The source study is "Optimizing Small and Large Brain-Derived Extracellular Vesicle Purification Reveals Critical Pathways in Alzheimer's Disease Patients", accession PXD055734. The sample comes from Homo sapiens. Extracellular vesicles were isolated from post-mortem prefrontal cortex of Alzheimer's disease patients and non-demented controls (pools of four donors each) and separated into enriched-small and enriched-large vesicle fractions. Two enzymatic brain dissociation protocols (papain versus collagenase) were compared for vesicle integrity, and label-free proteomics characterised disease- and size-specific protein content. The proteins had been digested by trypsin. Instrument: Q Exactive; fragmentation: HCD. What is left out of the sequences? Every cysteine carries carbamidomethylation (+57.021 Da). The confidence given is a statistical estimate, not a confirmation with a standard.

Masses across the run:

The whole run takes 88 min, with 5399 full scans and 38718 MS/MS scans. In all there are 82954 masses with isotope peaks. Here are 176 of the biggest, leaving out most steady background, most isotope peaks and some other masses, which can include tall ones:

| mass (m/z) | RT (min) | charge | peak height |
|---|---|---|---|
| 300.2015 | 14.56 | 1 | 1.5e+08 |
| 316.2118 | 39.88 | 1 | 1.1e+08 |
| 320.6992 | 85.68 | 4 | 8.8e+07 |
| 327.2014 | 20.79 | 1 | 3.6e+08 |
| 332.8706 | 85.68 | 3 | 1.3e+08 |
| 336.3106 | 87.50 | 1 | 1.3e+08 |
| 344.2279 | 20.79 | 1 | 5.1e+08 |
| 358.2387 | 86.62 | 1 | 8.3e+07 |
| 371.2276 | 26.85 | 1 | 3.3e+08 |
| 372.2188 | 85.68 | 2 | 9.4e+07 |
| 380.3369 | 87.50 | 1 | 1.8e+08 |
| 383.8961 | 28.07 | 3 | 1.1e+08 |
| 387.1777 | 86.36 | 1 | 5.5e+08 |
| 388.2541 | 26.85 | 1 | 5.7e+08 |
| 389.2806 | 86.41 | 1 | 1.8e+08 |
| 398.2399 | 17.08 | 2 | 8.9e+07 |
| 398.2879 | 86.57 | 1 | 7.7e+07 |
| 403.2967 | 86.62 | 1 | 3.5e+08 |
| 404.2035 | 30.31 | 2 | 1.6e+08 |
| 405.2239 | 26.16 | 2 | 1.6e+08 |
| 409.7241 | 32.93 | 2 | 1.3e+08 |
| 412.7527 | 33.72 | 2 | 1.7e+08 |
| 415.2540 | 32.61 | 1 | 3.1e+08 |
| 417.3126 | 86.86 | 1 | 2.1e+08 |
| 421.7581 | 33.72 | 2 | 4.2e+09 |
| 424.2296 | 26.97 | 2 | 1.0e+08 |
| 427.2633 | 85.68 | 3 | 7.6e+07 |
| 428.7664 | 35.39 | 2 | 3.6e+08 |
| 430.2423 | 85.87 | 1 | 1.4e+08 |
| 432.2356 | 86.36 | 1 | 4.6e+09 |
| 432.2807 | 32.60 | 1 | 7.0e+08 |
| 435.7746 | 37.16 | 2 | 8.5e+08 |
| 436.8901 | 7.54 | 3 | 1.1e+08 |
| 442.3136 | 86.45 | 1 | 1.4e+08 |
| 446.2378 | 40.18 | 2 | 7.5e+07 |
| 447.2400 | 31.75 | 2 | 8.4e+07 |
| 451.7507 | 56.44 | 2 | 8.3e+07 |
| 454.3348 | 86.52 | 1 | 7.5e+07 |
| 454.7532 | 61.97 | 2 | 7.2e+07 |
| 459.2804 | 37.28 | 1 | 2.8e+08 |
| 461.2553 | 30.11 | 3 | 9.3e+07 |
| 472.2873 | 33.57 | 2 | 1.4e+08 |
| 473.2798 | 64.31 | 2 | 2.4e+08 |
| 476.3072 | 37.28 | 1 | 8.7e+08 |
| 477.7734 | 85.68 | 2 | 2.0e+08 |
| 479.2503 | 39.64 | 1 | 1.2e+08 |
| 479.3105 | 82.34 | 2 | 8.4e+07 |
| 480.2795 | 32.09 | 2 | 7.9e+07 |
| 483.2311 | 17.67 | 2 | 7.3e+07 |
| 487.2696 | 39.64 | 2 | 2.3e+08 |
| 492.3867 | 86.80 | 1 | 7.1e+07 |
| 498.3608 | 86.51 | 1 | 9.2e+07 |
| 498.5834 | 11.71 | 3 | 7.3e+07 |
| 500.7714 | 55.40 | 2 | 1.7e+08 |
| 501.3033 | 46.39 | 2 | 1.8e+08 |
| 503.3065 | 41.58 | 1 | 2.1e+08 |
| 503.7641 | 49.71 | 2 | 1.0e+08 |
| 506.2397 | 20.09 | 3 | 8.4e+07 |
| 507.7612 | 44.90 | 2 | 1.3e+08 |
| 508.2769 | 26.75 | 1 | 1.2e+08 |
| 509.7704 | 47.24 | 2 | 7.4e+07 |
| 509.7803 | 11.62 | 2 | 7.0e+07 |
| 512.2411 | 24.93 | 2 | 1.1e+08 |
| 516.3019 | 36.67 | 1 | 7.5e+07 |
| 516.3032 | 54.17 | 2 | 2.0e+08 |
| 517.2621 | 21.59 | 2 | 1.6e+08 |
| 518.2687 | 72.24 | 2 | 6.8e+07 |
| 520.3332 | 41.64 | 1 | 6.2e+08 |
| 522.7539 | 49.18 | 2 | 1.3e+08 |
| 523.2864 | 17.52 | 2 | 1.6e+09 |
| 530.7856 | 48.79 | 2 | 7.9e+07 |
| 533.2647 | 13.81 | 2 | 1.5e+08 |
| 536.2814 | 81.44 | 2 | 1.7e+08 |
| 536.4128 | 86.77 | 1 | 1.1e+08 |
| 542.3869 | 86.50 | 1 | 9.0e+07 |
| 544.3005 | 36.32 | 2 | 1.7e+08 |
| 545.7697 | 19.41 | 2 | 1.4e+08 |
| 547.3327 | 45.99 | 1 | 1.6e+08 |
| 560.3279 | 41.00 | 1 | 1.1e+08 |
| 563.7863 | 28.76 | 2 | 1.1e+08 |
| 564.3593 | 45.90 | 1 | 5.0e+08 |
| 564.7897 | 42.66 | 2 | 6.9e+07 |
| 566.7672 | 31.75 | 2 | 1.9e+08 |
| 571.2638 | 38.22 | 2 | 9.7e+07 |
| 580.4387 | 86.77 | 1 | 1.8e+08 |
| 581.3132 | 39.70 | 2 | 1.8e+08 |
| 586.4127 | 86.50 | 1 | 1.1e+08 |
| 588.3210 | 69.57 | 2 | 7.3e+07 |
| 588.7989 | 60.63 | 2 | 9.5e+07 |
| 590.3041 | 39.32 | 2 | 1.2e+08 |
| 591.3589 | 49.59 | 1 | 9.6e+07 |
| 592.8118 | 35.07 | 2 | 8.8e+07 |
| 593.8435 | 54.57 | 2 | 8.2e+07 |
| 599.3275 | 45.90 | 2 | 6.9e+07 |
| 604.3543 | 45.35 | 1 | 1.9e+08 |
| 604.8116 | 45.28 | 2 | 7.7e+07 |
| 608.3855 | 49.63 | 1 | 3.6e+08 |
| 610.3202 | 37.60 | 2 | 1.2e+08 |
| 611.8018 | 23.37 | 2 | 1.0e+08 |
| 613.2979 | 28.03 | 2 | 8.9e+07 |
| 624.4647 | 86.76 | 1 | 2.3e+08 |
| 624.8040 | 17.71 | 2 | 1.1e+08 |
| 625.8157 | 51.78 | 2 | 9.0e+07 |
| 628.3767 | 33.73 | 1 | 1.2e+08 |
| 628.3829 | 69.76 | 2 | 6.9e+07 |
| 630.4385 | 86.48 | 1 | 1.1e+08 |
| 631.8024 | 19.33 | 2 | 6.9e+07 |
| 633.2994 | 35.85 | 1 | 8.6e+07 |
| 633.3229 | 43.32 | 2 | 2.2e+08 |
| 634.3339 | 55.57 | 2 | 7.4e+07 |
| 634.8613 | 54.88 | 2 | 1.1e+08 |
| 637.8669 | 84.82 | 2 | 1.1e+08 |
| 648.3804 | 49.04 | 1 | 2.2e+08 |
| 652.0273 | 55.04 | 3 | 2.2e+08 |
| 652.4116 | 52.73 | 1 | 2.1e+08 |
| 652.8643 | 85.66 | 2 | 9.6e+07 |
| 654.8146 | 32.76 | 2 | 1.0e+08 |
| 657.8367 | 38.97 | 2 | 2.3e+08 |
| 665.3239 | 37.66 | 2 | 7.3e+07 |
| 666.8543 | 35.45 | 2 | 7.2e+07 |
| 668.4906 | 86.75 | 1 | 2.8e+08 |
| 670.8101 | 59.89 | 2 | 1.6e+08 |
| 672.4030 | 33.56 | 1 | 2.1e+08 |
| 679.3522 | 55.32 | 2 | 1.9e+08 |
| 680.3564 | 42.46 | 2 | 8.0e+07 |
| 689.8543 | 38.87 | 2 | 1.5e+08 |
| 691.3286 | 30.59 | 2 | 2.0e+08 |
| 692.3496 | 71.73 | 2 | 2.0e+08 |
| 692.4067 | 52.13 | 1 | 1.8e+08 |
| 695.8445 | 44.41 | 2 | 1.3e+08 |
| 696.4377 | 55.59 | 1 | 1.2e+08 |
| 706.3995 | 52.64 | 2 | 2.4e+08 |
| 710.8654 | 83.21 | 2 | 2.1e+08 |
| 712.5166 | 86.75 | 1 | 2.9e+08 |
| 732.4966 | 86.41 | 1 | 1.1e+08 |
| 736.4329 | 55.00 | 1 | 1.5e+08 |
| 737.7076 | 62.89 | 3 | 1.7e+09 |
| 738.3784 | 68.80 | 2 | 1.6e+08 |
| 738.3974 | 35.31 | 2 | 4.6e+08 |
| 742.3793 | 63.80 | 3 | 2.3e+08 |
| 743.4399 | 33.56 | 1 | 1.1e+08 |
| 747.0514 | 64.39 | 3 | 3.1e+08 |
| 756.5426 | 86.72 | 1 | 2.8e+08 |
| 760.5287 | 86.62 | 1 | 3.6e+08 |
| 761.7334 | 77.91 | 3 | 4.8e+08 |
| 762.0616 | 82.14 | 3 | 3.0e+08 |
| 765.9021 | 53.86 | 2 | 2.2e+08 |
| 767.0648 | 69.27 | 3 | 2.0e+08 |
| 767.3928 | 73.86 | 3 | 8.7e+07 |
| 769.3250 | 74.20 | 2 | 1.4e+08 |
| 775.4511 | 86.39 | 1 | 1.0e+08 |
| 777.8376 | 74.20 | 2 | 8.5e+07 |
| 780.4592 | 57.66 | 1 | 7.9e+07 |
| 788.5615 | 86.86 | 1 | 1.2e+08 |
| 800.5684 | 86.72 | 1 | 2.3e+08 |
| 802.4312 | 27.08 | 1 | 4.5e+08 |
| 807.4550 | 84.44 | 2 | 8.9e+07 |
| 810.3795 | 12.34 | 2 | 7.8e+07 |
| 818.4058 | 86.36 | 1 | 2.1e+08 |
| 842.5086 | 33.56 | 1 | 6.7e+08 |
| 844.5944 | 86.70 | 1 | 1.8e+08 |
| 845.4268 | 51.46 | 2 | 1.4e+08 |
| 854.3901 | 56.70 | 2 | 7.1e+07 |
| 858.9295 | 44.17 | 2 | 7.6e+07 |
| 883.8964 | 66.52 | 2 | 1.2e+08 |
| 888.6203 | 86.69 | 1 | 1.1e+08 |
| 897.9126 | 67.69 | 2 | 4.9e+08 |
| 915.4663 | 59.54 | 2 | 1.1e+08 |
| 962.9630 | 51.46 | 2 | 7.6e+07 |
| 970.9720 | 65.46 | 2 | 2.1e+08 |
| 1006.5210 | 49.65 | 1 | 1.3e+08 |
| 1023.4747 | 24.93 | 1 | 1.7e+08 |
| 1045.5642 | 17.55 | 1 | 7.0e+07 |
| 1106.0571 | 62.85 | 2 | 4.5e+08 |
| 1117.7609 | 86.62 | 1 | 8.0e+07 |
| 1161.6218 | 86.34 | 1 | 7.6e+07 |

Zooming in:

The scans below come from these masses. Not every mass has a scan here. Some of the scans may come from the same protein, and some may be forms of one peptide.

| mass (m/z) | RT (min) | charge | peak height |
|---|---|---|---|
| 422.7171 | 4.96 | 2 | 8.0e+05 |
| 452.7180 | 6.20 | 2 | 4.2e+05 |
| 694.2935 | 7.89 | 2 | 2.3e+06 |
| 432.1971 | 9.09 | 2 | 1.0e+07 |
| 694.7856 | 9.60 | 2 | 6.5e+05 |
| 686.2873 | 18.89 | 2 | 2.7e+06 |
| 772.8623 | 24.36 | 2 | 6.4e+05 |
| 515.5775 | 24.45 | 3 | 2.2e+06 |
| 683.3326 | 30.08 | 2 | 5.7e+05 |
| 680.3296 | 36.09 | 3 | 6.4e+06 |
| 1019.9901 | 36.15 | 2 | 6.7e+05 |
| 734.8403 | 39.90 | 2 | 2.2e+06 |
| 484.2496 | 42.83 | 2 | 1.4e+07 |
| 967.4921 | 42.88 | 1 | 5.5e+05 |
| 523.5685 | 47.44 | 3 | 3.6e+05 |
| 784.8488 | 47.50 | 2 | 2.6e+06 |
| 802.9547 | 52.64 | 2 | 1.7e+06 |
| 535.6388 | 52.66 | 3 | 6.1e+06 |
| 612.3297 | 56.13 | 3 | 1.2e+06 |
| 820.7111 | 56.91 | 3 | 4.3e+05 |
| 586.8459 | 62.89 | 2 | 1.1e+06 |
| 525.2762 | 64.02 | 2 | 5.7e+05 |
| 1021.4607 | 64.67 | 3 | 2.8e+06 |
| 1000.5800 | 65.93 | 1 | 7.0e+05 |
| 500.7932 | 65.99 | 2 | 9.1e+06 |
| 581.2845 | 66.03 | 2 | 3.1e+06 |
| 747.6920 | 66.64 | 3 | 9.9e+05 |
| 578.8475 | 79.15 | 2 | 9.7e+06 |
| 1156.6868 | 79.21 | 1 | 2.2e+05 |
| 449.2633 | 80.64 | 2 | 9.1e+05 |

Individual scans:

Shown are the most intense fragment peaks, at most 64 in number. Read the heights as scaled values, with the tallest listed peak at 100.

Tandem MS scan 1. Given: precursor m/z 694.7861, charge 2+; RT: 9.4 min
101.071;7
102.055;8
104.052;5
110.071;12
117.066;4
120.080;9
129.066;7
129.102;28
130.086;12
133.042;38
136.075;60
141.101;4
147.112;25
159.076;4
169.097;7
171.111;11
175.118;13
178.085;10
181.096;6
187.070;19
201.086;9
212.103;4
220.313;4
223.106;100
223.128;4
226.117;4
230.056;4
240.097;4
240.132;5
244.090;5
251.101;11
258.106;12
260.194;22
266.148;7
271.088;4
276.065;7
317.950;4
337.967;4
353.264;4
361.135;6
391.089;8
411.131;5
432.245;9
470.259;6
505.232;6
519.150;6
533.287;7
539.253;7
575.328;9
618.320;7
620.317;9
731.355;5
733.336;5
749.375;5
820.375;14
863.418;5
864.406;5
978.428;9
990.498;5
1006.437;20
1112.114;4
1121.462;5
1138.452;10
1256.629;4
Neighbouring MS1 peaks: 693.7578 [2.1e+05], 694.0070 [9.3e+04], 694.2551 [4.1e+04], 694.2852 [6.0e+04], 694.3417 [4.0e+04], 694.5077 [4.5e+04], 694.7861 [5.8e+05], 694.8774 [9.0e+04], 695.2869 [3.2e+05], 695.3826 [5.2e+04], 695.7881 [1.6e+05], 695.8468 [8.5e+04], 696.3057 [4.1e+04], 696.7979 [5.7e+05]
Fragment annotation: 147.112: y1 +K | 260.194: y2 +I | 432.245: y4 +GD | 533.287: y5 +T | 620.317: y6 +S | 863.418: y8 +DQ | 978.428: y9 +N[+0.9840] | 1138.452: y10 +C | 251.101: b2 +SY | 411.131: b3 +C | 129.102: y1-H2O | 130.086: y1-NH3 | 731.355: y7-NH3 | 223.106: a2 | 159.076: TG internal | 244.090: DQ internal | 276.065: CN[+0.9840] internal | 361.135: STGD internal | 391.089: CN[+0.9840]D internal | 101.071: immonium Q | 133.042: immonium C(cam) | 136.075: immonium Y
Possible identities:
1. SYCN[+0.9840]DQSTGDIK 85%
2. SYCNDQ[+0.9840]STGDIK 15%
From: Hypoxanthine-guanine phosphoribosyltransferase (HPRT1, P00492)

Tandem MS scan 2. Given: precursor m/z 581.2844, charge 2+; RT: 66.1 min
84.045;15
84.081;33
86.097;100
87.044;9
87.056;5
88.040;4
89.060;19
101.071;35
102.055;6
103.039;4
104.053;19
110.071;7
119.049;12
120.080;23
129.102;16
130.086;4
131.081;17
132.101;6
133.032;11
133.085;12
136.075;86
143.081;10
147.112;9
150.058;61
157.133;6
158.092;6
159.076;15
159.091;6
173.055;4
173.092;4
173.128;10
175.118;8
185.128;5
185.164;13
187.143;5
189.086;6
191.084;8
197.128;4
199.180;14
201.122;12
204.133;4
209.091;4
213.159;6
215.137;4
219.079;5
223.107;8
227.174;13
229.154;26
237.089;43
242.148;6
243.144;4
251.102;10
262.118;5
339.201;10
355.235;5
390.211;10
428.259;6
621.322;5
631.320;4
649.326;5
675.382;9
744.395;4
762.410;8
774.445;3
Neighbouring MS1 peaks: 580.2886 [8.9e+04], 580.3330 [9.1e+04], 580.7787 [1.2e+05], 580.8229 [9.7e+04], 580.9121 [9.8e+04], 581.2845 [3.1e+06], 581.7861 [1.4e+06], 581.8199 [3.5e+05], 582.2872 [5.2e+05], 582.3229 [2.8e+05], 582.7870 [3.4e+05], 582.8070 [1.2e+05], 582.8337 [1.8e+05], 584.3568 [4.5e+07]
Fragment annotation: 150.058: y1 +M | 237.089: y2 +S | 243.144: b2 +KN | 390.211: b3 +F | 649.326: b6 +ATS | 762.410: b7 +L | 219.079: y2-H2O | 631.320: b6-H2O | 744.395: b7-H2O | 173.092: AT internal | 173.128: SL-CO internal | 189.086: TS internal | 201.122: SL internal | 223.107: YS-CO internal | 251.102: YS internal | 262.118: NF internal | 84.081: immonium K-NH3 | 86.097: immonium L/I | 87.056: immonium N | 104.053: immonium M | 120.080: immonium F | 136.075: immonium Y
Possible identities:
1. KNFATSLYSM 99%
From: Annexin A5 (ANXA5, P08758)

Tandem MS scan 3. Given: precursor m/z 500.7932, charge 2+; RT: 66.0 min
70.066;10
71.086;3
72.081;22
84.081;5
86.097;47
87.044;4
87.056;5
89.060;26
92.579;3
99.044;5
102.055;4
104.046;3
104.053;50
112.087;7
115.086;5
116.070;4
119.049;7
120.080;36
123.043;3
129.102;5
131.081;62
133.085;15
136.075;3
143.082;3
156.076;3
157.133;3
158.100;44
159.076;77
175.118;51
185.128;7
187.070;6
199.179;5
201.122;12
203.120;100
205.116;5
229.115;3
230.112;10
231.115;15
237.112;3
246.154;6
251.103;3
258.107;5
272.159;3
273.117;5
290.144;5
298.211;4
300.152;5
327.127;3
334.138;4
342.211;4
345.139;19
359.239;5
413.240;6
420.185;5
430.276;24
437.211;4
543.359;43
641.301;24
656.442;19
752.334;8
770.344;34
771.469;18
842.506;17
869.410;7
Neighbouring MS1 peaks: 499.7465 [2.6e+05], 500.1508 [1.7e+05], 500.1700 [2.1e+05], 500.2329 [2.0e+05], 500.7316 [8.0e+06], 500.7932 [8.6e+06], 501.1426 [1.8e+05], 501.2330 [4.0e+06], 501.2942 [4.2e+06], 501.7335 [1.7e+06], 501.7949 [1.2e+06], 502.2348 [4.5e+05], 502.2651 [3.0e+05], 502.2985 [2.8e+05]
Fragment annotation: 175.118: y1 +R | 246.154: y2 +A | 359.239: y3 +L | 430.276: y4 +A | 543.359: y5 +I | 656.442: y6 +I | 771.469: y7 +D | 842.506: y8 +A | 159.076: b2 +SA | 230.112: b3 +A | 345.139: b4 +D | 342.211: y3-NH3 | 413.240: y8-NH3++ | 327.127: b4-H2O | 131.081: a2 | 115.086: AA-CO internal | 143.082: AA internal | 157.133: IA-CO internal | 185.128: IA internal | 187.070: AD internal | 258.107: AAD internal | 298.211: IIA internal | 300.152: ADI internal | 86.097: immonium L/I | 112.087: immonium R-NH3
Possible identities:
1. SAADIIALAR 99%
From: Dihydropyrimidinase-related protein 1 (CRMP1, Q14194)
Further peaks fit a co-eluting peptide: MVEGFFDR, charge 2, m/z 500.73; its peaks: 231.115: b2 | 290.144: y2 | 437.211: y3 | 641.301: y5 | 770.344: y6 | 869.410: y7

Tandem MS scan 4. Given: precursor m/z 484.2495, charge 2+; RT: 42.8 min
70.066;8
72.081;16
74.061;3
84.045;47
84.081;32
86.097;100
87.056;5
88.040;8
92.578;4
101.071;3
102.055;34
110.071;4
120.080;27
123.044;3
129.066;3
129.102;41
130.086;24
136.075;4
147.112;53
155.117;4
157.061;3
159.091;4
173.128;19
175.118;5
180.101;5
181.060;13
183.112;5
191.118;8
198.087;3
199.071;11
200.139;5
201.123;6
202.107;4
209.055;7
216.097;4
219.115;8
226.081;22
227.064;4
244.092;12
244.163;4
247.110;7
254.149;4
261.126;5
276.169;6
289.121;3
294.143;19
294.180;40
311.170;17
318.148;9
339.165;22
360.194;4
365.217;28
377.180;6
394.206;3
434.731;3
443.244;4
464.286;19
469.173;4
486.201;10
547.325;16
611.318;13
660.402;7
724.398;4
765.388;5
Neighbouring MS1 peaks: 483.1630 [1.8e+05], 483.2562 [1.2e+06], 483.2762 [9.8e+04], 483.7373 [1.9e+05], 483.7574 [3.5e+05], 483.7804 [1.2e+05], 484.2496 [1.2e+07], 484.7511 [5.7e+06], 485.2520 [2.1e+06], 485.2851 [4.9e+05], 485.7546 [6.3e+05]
Fragment annotation: 147.112: y1 +K | 294.180: y2 +F | 365.217: y3 +A | 464.286: y4 +V | 611.318: y5 +M[+15.9949] | 724.398: y6 +I | 244.092: b2 +EN | 129.102: y1-H2O | 130.086: y1-NH3 | 276.169: y2-H2O | 547.325: y5-CH4SO | 660.402: y6-CH4SO | 226.081: b2-H2O | 227.064: b2-NH3 | 339.165: b3-H2O | 486.201: b4-H2O | 102.055: a1 | 216.097: a2 | 219.115: M[+15.9949]V-CO internal | 247.110: M[+15.9949]V internal | 261.126: IM[+15.9949] internal | 318.148: M[+15.9949]VA internal | 360.194: IM[+15.9949]V internal | 72.081: immonium V | 84.045: immonium E-H2O | 84.081: immonium K-NH3 | 86.097: immonium L/I | 87.056: immonium N | 120.080: immonium F
Possible identities:
1. ENIM[+15.9949]VAFK 99%
From: Aquaporin-4 (AQP4, P55087)

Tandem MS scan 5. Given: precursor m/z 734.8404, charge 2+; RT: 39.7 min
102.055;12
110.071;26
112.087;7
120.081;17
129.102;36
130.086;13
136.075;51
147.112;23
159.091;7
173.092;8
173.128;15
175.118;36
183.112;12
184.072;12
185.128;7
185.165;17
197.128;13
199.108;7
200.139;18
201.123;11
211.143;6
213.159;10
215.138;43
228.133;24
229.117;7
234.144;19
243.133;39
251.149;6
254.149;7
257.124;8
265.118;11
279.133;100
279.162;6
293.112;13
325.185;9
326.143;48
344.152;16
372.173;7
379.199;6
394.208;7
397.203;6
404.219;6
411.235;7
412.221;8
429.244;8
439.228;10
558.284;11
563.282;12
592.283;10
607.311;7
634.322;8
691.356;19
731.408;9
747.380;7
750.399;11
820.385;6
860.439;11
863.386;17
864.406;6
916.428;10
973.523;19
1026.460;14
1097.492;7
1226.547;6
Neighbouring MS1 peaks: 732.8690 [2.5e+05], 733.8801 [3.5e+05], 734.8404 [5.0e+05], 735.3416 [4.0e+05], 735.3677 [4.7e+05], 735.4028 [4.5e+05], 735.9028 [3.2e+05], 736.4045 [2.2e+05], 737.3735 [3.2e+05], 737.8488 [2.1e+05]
Fragment annotation: 175.118: y1 +R | 592.283: y5 | 691.356: y6 +V | 863.386: y8 +GD | 1026.460: y9 +Y | 1097.492: y10 +A | 1226.547: y11 +E | 243.133: b2 +IE | 372.173: b3 +E | 215.138: a2 | 102.055: immonium E | 112.087: immonium R-NH3 | 136.075: immonium Y
Possible identities:
1. IEEAYGDVSGLCR 99%
From: Plasma membrane calcium-transporting ATPase 3 (ATP2B3, Q16720)

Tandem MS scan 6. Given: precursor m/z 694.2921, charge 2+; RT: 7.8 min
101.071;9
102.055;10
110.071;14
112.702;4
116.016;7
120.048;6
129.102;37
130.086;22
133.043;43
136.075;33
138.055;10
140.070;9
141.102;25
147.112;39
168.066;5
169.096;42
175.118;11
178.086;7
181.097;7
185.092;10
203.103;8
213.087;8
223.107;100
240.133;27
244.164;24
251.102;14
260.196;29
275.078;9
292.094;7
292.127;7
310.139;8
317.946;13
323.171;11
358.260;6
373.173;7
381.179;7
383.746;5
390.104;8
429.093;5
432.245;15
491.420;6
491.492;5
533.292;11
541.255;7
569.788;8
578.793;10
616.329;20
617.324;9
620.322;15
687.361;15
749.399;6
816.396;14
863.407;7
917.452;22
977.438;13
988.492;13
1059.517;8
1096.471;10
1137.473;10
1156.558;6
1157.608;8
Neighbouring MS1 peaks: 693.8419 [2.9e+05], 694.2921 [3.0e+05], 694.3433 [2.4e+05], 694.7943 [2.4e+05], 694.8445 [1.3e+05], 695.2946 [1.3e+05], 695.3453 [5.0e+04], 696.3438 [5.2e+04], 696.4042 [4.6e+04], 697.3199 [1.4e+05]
Compared with scan 1, the neutral mass is about 0.99 Da lighter. Shared peaks include scan 1's b2, y1, y2, y4, y5, y6 and y8. Moved by the same mass: scan 1's y10 to 1137.473.
Fragment annotation: 147.112: y1 +K | 260.196: y2 +I | 432.245: y4 +GD | 533.292: y5 +T | 620.322: y6 +S | 863.407: y8 +DQ | 1137.473: y10 +CN | 251.102: b2 +SY | 129.102: y1-H2O | 130.086: y1-NH3 | 223.107: a2 | 390.104: CND internal | 101.071: immonium Q | 133.043: immonium C(cam) | 136.075: immonium Y
Possible identities:
1. SYCNDQSTGDIK 99%
From: Hypoxanthine-guanine phosphoribosyltransferase (HPRT1, P00492)
Further peaks fit a co-eluting peptide: ETPAATEAPSSTPK, charge 2, m/z 693.84; its peaks: 244.164: y2 | 616.329: y6 | 687.361: y7 | 917.452: y9 | 988.492: y10

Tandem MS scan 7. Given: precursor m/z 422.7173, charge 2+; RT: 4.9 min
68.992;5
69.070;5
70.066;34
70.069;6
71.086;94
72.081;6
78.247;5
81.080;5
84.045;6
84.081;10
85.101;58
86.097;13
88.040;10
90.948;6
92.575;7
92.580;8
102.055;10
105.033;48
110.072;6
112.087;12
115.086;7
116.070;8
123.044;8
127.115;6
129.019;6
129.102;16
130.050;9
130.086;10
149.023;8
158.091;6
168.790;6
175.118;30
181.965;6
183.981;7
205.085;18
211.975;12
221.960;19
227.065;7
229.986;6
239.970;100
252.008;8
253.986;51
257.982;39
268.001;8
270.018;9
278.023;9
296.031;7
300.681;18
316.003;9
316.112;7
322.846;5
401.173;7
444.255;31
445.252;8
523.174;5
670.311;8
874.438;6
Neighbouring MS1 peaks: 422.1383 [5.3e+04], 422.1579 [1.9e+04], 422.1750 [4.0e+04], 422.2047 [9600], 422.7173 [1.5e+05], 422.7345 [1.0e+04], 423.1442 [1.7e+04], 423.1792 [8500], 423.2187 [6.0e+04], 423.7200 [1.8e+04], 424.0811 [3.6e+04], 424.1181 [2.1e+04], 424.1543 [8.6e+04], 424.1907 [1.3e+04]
Fragment annotation: 175.118: y1 +R | 444.255: y4 +PTA | 300.681: y5++ +R | 130.050: b1 +[+42.0106]-S | 401.173: b3 +DR | 670.311: b6 +PTA | 158.091: y1-NH3 | 227.065: b2-H2O | 102.055: a1 | 70.066: immonium P | 88.040: immonium D | 112.087: immonium R-NH3
Possible identities:
1. [+42.0106]-SDRPTAR 90%
From: Aquaporin-4 (AQP4, P55087) (or a close relative)

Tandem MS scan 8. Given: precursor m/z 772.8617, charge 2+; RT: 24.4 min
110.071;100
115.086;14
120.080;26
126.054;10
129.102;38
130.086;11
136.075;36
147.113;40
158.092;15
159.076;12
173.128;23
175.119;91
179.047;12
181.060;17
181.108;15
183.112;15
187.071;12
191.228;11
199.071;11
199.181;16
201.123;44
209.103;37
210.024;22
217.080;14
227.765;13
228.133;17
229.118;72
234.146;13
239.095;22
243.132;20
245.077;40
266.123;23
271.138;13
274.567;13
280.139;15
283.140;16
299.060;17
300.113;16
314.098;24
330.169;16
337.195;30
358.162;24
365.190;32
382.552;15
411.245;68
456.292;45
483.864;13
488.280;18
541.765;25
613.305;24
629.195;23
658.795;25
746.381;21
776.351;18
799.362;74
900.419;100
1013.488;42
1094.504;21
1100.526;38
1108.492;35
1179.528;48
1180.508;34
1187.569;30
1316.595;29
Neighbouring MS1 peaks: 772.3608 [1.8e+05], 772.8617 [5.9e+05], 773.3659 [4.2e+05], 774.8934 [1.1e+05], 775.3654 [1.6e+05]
Fragment annotation: 175.119: y1 +R | 411.245: y3 +HV | 613.305: y5 +SD | 799.362: y7 +GE | 900.419: y8 +T | 1013.488: y9 +L | 1100.526: y10 +S | 1187.569: y11 +S | 1316.595: y12 +E | 658.795: y12++ | 229.118: b2 +ID | 358.162: b3 +E | 158.092: y1-NH3 | 541.765: y10-H2O++ | 201.123: a2 | 330.169: a3 | 159.076: TG internal | 187.071: GE internal | 199.071: ES-H2O internal | 217.080: ES internal | 245.077: DE internal | 110.071: immonium H
Possible identities:
1. IDESSLTGESDHVR 99%
From: Plasma membrane calcium-transporting ATPase 3 (ATP2B3, Q16720)

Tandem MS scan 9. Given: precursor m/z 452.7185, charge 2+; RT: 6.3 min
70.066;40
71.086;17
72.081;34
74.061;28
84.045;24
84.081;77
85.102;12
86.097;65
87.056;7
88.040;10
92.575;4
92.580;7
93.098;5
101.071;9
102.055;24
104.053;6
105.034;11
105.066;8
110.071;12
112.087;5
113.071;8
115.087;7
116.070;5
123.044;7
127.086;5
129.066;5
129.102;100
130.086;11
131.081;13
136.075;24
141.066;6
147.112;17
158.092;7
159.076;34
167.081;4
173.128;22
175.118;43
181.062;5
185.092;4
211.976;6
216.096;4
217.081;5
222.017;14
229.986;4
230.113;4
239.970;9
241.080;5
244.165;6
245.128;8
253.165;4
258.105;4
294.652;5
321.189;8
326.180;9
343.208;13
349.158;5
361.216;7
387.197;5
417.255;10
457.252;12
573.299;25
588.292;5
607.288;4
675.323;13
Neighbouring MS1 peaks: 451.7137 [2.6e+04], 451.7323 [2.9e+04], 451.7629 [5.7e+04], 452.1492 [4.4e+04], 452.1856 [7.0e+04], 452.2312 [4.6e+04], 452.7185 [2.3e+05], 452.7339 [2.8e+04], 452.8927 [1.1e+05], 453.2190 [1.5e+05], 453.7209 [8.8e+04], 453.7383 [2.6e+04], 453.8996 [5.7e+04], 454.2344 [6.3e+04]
Fragment annotation: 175.118: y1 +R | 343.208: y3 +PA | 457.252: y4 +N | 588.292: y5 +M | 294.652: y5++ | 675.323: y6 +S | 159.076: b2 +TG | 230.113: b3 +A | 158.092: y1-NH3 | 326.180: y3-NH3 | 141.066: b2-H2O | 74.061: a1 | 131.081: a2 | 216.096: GAS internal | 70.066: immonium P | 87.056: immonium N | 104.053: immonium M | 112.087: immonium R-NH3
Possible identities:
1. TGASMNPAR 99%
From: Aquaporin-4 (AQP4, P55087)

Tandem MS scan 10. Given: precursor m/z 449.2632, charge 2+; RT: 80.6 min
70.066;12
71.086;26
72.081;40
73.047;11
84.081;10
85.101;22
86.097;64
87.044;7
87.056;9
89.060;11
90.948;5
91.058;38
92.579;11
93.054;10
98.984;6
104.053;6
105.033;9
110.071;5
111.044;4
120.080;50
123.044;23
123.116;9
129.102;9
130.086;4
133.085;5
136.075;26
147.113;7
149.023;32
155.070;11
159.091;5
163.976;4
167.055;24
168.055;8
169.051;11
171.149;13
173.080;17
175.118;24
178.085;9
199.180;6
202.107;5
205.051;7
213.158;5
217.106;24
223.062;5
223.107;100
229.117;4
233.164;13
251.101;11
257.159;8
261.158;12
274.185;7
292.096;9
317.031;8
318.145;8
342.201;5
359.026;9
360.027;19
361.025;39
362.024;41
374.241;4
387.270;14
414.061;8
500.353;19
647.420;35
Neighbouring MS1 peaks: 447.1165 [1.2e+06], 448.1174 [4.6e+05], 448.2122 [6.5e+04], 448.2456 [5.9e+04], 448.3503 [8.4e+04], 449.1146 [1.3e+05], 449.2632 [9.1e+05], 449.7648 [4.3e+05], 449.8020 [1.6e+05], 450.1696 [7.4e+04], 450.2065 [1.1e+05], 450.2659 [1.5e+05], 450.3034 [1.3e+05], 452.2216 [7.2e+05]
Fragment annotation: 175.118: y1 +R | 274.185: y2 +V | 387.270: y3 +I | 500.353: y4 +L | 647.420: y5 +F | 251.101: b2 +SY | 257.159: y2-NH3 | 223.107: a2 | 374.241: FLI internal | 72.081: immonium V | 86.097: immonium L/I | 120.080: immonium F | 136.075: immonium Y
Possible identities:
1. SYFLIVR 99%
From: Dynamin-1-like protein (DNM1L, O00429)

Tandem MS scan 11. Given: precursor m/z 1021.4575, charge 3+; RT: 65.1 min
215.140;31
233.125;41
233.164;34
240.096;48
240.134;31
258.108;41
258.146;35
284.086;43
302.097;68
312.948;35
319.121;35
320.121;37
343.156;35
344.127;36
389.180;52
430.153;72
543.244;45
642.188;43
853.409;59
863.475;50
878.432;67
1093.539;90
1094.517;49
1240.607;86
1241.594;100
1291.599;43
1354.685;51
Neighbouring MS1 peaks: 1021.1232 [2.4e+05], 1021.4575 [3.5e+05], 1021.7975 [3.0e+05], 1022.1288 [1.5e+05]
Fragment annotation: 1093.539: y10 | 1240.607: y11 +F | 302.097: b3 +DGE | 430.153: b4 +Q | 543.244: b5 +I | 878.432: y15-H2O++ | 284.086: b3-H2O
Possible identities:
1. DGEQIEQEEDDEKYIFSDDSSQLTIK selected as M+1 40%
2. DGEQIEQEEDDEKYIFSDDSSQ[+0.9840]LTIK 10%
3. none of these 50%
From: Neural cell adhesion molecule 1 (NCAM1, P13591), if the peptide is right

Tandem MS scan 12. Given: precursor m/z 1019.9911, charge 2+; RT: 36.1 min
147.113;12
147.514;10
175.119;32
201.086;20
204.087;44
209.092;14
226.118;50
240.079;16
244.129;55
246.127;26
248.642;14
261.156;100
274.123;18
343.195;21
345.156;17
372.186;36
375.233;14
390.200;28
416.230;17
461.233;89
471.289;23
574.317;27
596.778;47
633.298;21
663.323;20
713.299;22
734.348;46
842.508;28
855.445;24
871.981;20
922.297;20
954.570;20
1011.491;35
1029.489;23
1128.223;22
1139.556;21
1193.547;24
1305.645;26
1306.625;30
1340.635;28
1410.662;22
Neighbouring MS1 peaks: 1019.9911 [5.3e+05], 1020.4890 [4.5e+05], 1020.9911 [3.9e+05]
Fragment annotation: 147.113: y1 +K | 261.156: y2 +N | 390.200: y3 +E | 461.233: y4 +A | 574.317: y5 +I | 734.348: y6 +C | 1139.556: y9 +EYI | 343.195: b3 +KVD | 471.289: b4 +K | 1029.489: b9 | 596.778: b10++ +Y | 1305.645: b11 +I | 244.129: y2-NH3 | 372.186: y3-H2O | 1193.547: y10-NH3 | 1011.491: p-NH3++ | 201.086: EA internal | 246.127: IC-CO internal | 274.123: IC internal | 345.156: CIA internal
Possible identities:
1. KVDKNDEAEYICIAENK 99%
From: Neural cell adhesion molecule 1 (NCAM1, P13591)

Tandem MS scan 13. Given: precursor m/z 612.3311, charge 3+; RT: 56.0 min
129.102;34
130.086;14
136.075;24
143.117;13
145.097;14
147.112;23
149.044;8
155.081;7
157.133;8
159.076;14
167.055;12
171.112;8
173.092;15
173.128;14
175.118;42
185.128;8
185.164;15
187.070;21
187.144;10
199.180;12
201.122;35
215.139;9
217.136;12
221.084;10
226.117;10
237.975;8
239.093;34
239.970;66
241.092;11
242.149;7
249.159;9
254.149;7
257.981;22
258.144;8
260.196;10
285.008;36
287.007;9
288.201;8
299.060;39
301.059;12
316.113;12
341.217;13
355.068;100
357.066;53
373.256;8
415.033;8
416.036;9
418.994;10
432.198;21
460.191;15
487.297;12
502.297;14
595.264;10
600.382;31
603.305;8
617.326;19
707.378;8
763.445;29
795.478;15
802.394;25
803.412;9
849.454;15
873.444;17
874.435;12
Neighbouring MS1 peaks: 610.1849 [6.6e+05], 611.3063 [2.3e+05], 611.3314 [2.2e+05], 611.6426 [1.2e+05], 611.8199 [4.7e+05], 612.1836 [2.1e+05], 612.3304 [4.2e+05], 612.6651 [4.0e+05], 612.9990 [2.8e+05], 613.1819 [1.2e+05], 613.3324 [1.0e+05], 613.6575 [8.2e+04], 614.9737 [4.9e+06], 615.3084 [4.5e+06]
Fragment annotation: 175.118: y1 +R | 373.256: y3 +VV | 502.297: y4 +E | 617.326: y5 +D | 802.394: y7 +GQ | 873.444: y8 +A | 707.378: b7 | 849.454: b9 +AA
Possible identities:
1. GNTALHIAALAGQDEVVR 90%
From: Ankyrin-1 (ANK1, P16157)

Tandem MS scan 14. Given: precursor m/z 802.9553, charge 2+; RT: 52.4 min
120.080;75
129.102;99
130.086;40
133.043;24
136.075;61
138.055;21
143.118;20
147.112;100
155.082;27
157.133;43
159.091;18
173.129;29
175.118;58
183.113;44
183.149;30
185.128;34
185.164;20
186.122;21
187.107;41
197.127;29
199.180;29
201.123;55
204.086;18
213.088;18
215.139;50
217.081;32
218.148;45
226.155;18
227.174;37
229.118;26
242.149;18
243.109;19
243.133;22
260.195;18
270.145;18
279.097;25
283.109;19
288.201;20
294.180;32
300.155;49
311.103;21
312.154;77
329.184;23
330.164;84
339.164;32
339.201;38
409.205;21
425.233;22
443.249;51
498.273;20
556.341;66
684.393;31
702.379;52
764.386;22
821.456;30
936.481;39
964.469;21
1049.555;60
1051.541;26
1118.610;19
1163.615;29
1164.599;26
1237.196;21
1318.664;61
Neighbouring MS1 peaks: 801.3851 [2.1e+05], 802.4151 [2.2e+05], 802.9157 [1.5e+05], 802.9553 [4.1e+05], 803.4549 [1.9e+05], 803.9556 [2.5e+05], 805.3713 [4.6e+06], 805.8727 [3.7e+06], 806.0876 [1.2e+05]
Fragment annotation: 147.112: y1 +K | 218.148: y2 +A | 684.393: y7 | 821.456: y8 +H | 936.481: y9 +D | 201.123: b2 +IS | 330.164: b3 +E | 443.249: b4 +I | 1049.555: b10 | 129.102: y1-H2O | 130.086: y1-NH3 | 329.184: y3-NH3 | 183.113: b2-H2O | 312.154: b3-H2O | 425.233: b4-H2O | 173.129: a2 | 339.201: PIQ internal
Possible identities:
1. ISEILLDHGAPIQAK 99%
From: Ankyrin-1 (ANK1, P16157)

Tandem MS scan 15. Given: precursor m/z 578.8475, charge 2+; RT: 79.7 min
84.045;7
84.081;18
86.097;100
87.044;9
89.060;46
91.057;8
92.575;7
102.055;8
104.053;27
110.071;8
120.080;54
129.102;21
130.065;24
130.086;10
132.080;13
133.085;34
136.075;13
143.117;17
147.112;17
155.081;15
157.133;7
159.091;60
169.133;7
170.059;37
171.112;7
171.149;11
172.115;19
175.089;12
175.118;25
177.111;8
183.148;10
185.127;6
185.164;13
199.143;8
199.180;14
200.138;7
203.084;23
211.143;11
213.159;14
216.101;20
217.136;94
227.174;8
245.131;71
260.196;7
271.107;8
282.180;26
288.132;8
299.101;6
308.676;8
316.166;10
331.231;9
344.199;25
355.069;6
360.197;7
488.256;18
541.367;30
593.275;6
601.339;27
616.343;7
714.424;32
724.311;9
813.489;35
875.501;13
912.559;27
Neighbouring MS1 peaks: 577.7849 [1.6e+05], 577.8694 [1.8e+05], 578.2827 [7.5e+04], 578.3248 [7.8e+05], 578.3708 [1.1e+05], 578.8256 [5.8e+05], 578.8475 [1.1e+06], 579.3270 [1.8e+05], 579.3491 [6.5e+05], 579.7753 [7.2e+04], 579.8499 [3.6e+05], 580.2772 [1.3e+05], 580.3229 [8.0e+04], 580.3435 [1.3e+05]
Fragment annotation: 175.118: y1 +R | 360.197: y3 +AN | 488.256: y4 +Q | 601.339: y5 +L | 714.424: y6 +L | 813.489: y7 +V | 912.559: y8 +V | 245.131: b2 +ML | 344.199: b3 +V | 217.136: a2 | 84.045: immonium Q-NH3 | 86.097: immonium L/I | 104.053: immonium M
Possible identities:
1. MLVVLLQANR 99%
From: Annexin A5 (ANXA5, P08758)

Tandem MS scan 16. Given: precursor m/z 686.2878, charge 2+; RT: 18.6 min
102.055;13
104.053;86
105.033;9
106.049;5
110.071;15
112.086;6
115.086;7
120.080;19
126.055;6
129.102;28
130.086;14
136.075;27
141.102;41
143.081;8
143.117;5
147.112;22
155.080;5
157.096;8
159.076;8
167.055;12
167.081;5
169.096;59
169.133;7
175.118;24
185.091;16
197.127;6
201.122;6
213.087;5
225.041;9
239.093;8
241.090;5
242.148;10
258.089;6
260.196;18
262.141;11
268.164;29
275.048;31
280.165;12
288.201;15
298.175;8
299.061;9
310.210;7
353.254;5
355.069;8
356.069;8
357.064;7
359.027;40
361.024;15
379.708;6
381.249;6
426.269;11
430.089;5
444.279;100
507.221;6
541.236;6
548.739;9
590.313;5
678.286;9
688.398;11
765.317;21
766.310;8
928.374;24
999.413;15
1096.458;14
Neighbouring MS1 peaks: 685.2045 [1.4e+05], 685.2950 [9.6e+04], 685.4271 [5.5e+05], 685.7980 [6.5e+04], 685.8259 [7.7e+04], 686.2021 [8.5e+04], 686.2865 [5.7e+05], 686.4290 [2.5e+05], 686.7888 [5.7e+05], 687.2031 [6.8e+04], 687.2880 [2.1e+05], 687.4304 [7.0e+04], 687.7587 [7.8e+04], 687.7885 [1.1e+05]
Fragment annotation: 147.112: y1 +K | 262.141: y2 +D | 507.221: y4 +NM | 678.286: y6 +GN | 765.317: y7 +S | 928.374: y8 +Y | 999.413: y9 +A | 1096.458: y10 +P | 548.739: y10++ | 129.102: y1-H2O | 130.086: y1-NH3 | 258.089: b3-H2O | 104.053: immonium M | 136.075: immonium Y
Possible identities:
1. GSMPAYSGNNMDK 99%
From: Plasma membrane ascorbate-dependent reductase CYBRD1 (CYBRD1, Q53TN4)

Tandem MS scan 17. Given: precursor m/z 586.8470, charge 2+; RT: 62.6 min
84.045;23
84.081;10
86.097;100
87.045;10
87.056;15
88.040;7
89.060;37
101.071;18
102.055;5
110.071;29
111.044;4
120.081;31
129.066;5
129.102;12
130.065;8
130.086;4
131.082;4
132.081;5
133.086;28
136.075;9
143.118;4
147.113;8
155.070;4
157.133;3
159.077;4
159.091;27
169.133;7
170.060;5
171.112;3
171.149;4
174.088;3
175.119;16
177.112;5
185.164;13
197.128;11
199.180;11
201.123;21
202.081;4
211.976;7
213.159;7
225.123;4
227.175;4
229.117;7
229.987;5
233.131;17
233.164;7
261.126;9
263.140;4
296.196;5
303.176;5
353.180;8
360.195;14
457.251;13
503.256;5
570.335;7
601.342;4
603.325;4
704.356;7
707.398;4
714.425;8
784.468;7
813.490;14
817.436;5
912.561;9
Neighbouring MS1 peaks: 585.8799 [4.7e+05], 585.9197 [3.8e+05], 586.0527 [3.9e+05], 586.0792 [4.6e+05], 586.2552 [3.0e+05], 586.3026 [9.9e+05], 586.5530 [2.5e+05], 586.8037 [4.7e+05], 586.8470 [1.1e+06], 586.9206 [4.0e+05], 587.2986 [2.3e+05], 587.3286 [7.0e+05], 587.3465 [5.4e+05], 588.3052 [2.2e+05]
Against scan 15, the neutral mass is about 16.00 Da heavier. The peaks in common include that scan's y1, y5, y6 and y8. Moved by the same mass: scan 15's b2 to 261.126, b3 to 360.195.
Fragment annotation: 175.119: y1 +R | 601.342: y5 | 714.425: y6 +L | 912.561: y8 +VV | 261.126: b2 +M[+15.9949]L | 360.195: b3 +V | 813.490: b7 | 197.128: b2-CH4SO | 296.196: b3-CH4SO | 233.131: a2 | 84.045: immonium Q-NH3 | 86.097: immonium L/I | 87.056: immonium N | 101.071: immonium Q
Possible identities:
1. M[+15.9949]LVVLLQANR 99%
From: Annexin A5 (ANXA5, P08758)

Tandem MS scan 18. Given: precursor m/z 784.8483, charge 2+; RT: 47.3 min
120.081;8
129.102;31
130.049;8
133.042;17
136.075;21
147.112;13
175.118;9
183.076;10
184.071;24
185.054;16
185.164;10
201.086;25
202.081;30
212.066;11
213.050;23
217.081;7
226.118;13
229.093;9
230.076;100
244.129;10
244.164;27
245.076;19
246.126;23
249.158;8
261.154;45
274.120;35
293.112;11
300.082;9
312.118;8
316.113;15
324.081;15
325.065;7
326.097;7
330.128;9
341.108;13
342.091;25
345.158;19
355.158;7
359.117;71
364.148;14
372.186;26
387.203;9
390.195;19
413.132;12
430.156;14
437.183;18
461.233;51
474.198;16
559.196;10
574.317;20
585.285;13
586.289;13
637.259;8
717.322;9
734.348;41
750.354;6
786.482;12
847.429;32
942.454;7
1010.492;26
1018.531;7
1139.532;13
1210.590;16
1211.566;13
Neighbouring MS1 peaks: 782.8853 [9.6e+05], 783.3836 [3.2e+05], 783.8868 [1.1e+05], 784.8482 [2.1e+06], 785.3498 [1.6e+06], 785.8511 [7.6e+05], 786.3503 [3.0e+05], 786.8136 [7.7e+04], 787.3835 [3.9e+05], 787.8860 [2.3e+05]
Relative to scan 12, the neutral mass is about 470.29 Da lighter. Shared peaks include that scan's y1, y2, y3, y4, y5, y6 and y9. Shifted by that mass: scan 12's b9 to 559.196 (b5 here).
Fragment annotation: 147.112: y1 +K | 261.154: y2 +N | 390.195: y3 +E | 461.233: y4 +A | 574.317: y5 +I | 734.348: y6 +C | 847.429: y7 +I | 1010.492: y8 +Y | 1139.532: y9 +E | 230.076: b2 +ND | 359.117: b3 +E | 430.156: b4 +A | 559.196: b5 +E | 129.102: y1-H2O | 244.129: y2-NH3 | 372.186: y3-H2O | 717.322: y6-NH3 | 212.066: b2-H2O | 213.050: b2-NH3 | 341.108: b3-H2O | 342.091: b3-NH3 | 413.132: b4-NH3 | 202.081: a2 | 183.076: EA-H2O internal | 201.086: EA internal | 217.081: DE-CO internal | 245.076: DE internal | 246.126: IC-CO internal | 274.120: IC internal | 293.112: EY internal | 312.118: EAE-H2O internal | 316.113: DEA internal | 330.128: EAE internal | 345.158: CIA internal | 364.148: AEY internal | 387.203: ICI internal | 437.183: YIC internal | 474.198: CIAE internal | 133.042: immonium C(cam) | 136.075: immonium Y
Possible identities:
1. NDEAEYICIAENK 99%
From: Neural cell adhesion molecule 1 (NCAM1, P13591)

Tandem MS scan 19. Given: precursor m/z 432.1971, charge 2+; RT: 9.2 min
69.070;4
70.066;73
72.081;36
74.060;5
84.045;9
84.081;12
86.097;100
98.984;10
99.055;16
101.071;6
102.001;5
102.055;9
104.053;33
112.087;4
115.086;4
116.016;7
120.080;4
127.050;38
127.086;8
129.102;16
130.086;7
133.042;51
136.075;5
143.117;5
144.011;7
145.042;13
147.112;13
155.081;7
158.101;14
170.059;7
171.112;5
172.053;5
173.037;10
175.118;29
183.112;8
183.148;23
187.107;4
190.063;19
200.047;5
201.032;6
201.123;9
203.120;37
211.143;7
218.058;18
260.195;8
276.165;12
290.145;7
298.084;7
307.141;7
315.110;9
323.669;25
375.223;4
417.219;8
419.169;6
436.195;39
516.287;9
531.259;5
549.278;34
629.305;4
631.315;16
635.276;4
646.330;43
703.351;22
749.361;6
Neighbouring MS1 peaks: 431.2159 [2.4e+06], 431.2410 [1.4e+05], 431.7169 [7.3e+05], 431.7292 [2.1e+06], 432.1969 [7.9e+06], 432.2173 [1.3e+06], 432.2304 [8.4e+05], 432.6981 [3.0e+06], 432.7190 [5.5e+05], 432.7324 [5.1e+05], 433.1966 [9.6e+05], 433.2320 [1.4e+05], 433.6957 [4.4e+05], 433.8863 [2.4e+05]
Fragment annotation: 175.118: y1 +R | 276.165: y2 +T | 436.195: y3 +C | 549.278: y4 +L | 646.330: y5 +P | 323.669: y5++ | 703.351: y6 +G | 218.058: b2 +CG | 315.110: b3 +P | 419.169: y3-NH3 | 629.305: y5-NH3 | 200.047: b2-H2O | 133.042: a1 | 190.063: a2 | 127.086: GP-CO internal | 155.081: GP internal | 183.148: PL-CO internal | 211.143: PL internal | 70.066: immonium P | 74.060: immonium T | 86.097: immonium L/I | 112.087: immonium R-NH3
Possible identities:
1. CGPLCTR 99%
From: Aquaporin-4 (AQP4, P55087)

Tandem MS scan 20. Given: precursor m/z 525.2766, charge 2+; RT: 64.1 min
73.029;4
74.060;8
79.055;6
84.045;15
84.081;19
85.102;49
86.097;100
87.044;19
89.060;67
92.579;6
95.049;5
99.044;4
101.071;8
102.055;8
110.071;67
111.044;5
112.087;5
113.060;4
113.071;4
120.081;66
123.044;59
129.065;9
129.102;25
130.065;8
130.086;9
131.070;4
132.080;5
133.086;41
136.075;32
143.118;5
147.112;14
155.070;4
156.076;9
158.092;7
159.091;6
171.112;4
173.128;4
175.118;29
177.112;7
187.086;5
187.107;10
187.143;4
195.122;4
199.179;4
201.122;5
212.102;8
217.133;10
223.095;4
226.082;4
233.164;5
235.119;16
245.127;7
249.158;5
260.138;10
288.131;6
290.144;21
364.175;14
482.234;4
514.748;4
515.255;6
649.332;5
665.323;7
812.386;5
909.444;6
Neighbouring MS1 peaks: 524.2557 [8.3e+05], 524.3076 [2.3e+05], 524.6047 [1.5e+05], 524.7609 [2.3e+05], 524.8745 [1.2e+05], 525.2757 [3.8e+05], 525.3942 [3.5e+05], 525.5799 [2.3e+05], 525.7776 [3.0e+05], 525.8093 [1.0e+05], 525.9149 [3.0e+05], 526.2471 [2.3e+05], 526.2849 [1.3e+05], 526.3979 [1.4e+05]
Fragment annotation: 147.112: y1 +K | 649.332: y5 | 288.131: b2 +TW | 129.102: y1-H2O | 130.086: y1-NH3 | 74.060: a1 | 260.138: a2 | 84.045: immonium Q-NH3 | 84.081: immonium K-NH3 | 86.097: immonium L/I | 101.071: immonium Q | 159.091: immonium W
Possible identities:
1. TWLLQTCK 90%
From: Frizzled-7 (FZD7, O75084)

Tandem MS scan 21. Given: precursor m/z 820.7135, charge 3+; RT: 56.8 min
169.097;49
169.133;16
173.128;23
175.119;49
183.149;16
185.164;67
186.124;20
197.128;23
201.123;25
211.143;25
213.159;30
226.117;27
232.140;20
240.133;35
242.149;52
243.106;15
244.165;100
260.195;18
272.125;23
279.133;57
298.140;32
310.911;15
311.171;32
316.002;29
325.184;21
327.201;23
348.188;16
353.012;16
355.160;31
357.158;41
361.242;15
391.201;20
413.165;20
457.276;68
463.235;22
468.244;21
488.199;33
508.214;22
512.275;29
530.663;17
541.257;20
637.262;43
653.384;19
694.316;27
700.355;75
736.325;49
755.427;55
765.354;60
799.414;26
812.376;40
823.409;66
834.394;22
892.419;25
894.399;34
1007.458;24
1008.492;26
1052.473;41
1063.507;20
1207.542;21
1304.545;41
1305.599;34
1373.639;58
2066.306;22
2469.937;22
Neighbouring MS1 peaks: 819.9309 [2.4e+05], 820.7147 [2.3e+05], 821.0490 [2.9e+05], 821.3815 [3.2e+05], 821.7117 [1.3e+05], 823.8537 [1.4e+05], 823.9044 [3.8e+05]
Fragment annotation: 348.188: y3 +NSK | 508.214: y4 +C | 637.262: y5 +E | 736.325: y6 +V | 892.419: y8 +GV | 1007.458: y9 +D | 1207.542: y11 +AE | 1052.473: y20++ | 357.158: b3 +CPV | 488.199: b4 +M | 700.355: b6 +LV | 799.414: b7 +V
Possible identities:
1. CPVMLVVGDNAPAEDGVVECNSK 99%
From: Protein NDRG4 (NDRG4, Q9ULP0)

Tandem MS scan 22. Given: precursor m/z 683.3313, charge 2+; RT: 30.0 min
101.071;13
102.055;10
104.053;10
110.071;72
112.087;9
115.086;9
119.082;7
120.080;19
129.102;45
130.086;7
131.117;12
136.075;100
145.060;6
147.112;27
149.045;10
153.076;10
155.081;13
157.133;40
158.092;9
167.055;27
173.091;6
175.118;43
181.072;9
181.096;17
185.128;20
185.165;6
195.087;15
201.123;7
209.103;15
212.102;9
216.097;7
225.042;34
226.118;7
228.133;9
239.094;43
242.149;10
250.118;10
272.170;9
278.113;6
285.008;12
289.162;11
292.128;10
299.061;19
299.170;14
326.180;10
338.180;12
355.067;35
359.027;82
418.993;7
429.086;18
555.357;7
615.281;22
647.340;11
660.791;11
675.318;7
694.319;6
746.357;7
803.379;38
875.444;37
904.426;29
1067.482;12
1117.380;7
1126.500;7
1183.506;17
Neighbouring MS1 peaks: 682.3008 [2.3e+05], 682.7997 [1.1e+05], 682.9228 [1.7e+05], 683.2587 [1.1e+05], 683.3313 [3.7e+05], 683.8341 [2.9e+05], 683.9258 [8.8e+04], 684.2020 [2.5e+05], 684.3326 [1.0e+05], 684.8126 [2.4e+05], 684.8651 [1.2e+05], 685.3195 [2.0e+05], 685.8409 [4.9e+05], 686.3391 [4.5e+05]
Fragment annotation: 175.118: y1 +R | 675.318: y6 | 746.357: y7 +A | 803.379: y8 +G | 904.426: y9 +T | 1067.482: y10 +Y | 185.128: b2 +AI | 299.170: b3 +N | 158.092: y1-NH3 | 326.180: y3-NH3 | 157.133: a2 | 216.097: GAS internal | 104.053: immonium M | 112.087: immonium R-NH3 | 136.075: immonium Y
Possible identities:
1. AINYTGASMNPAR 99%
From: Aquaporin-4 (AQP4, P55087)

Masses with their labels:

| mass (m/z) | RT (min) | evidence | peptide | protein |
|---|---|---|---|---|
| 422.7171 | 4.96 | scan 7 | [+42.0106]-SDRPTAR | AQP4 (or a close relative) |
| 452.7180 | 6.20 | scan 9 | TGASMNPAR | AQP4 |
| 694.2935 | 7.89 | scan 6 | SYCNDQSTGDIK | HPRT1 |
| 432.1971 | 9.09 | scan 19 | CGPLCTR | AQP4 |
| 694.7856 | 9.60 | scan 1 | SYCN[+0.9840]DQSTGDIK (site uncertain) | HPRT1 |
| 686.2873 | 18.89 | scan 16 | GSMPAYSGNNMDK | CYBRD1 |
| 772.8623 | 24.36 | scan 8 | IDESSLTGESDHVR | ATP2B3 |
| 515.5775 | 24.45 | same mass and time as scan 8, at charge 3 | IDESSLTGESDHVR | ATP2B3 |
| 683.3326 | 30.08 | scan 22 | AINYTGASMNPAR | AQP4 |
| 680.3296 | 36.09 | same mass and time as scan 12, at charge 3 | KVDKNDEAEYICIAENK | NCAM1 |
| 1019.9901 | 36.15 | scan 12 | KVDKNDEAEYICIAENK | NCAM1 |
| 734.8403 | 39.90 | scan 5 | IEEAYGDVSGLCR | ATP2B3 |
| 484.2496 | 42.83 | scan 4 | ENIM[+15.9949]VAFK | AQP4 |
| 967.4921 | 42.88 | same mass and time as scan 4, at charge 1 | ENIM[+15.9949]VAFK | AQP4 |
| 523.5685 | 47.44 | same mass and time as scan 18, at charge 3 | NDEAEYICIAENK | NCAM1 |
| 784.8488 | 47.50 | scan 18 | NDEAEYICIAENK | NCAM1 |
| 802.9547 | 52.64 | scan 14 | ISEILLDHGAPIQAK | ANK1 |
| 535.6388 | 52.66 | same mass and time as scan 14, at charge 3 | ISEILLDHGAPIQAK | ANK1 |
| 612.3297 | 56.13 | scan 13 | GNTALHIAALAGQDEVVR | ANK1 |
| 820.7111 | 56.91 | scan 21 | CPVMLVVGDNAPAEDGVVECNSK | NDRG4 |
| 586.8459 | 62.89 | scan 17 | M[+15.9949]LVVLLQANR | ANXA5 |
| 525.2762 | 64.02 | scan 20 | TWLLQTCK | FZD7 |
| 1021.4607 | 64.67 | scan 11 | DGEQIEQEEDDEKYIFSDDSSQLTIK selected as M+1 (only a guess) | NCAM1, if the peptide is right |
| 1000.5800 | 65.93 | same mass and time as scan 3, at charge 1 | SAADIIALAR | CRMP1 |
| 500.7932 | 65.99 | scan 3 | SAADIIALAR | CRMP1 |
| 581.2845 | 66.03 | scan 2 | KNFATSLYSM | ANXA5 |
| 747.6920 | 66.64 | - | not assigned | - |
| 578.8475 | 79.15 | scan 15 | MLVVLLQANR | ANXA5 |
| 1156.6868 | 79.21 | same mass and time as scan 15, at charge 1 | MLVVLLQANR | ANXA5 |
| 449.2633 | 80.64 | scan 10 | SYFLIVR | DNM1L |

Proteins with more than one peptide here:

- Scans 2, 15 and 17: 2 peptides of Annexin A5 (ANXA5, P08758). These scans cover residues 152-161 and 290-299 of its 320 residues.
- Scans 4, 7, 9, 19 and 22: 5 peptides of Aquaporin-4 (AQP4, P55087). These scans cover residues 2-8, 13-27 and 204-216 of its 323 residues. 1 of the peptides could also come from a close relative.
- Scans 5 and 8: 2 peptides of Plasma membrane calcium-transporting ATPase 3 (ATP2B3, Q16720). These scans cover residues 49-61 and 239-252 of its 1220 residues.
- Scans 12 and 18: 2 peptides of Neural cell adhesion molecule 1 (NCAM1, P13591). These scans cover residues 276-292 of its 858 residues. Scan 11 may belong here too.
- Scans 13 and 14: 2 peptides of Ankyrin-1 (ANK1, P16157). These scans cover residues 78-95 and 287-301 of its 1881 residues.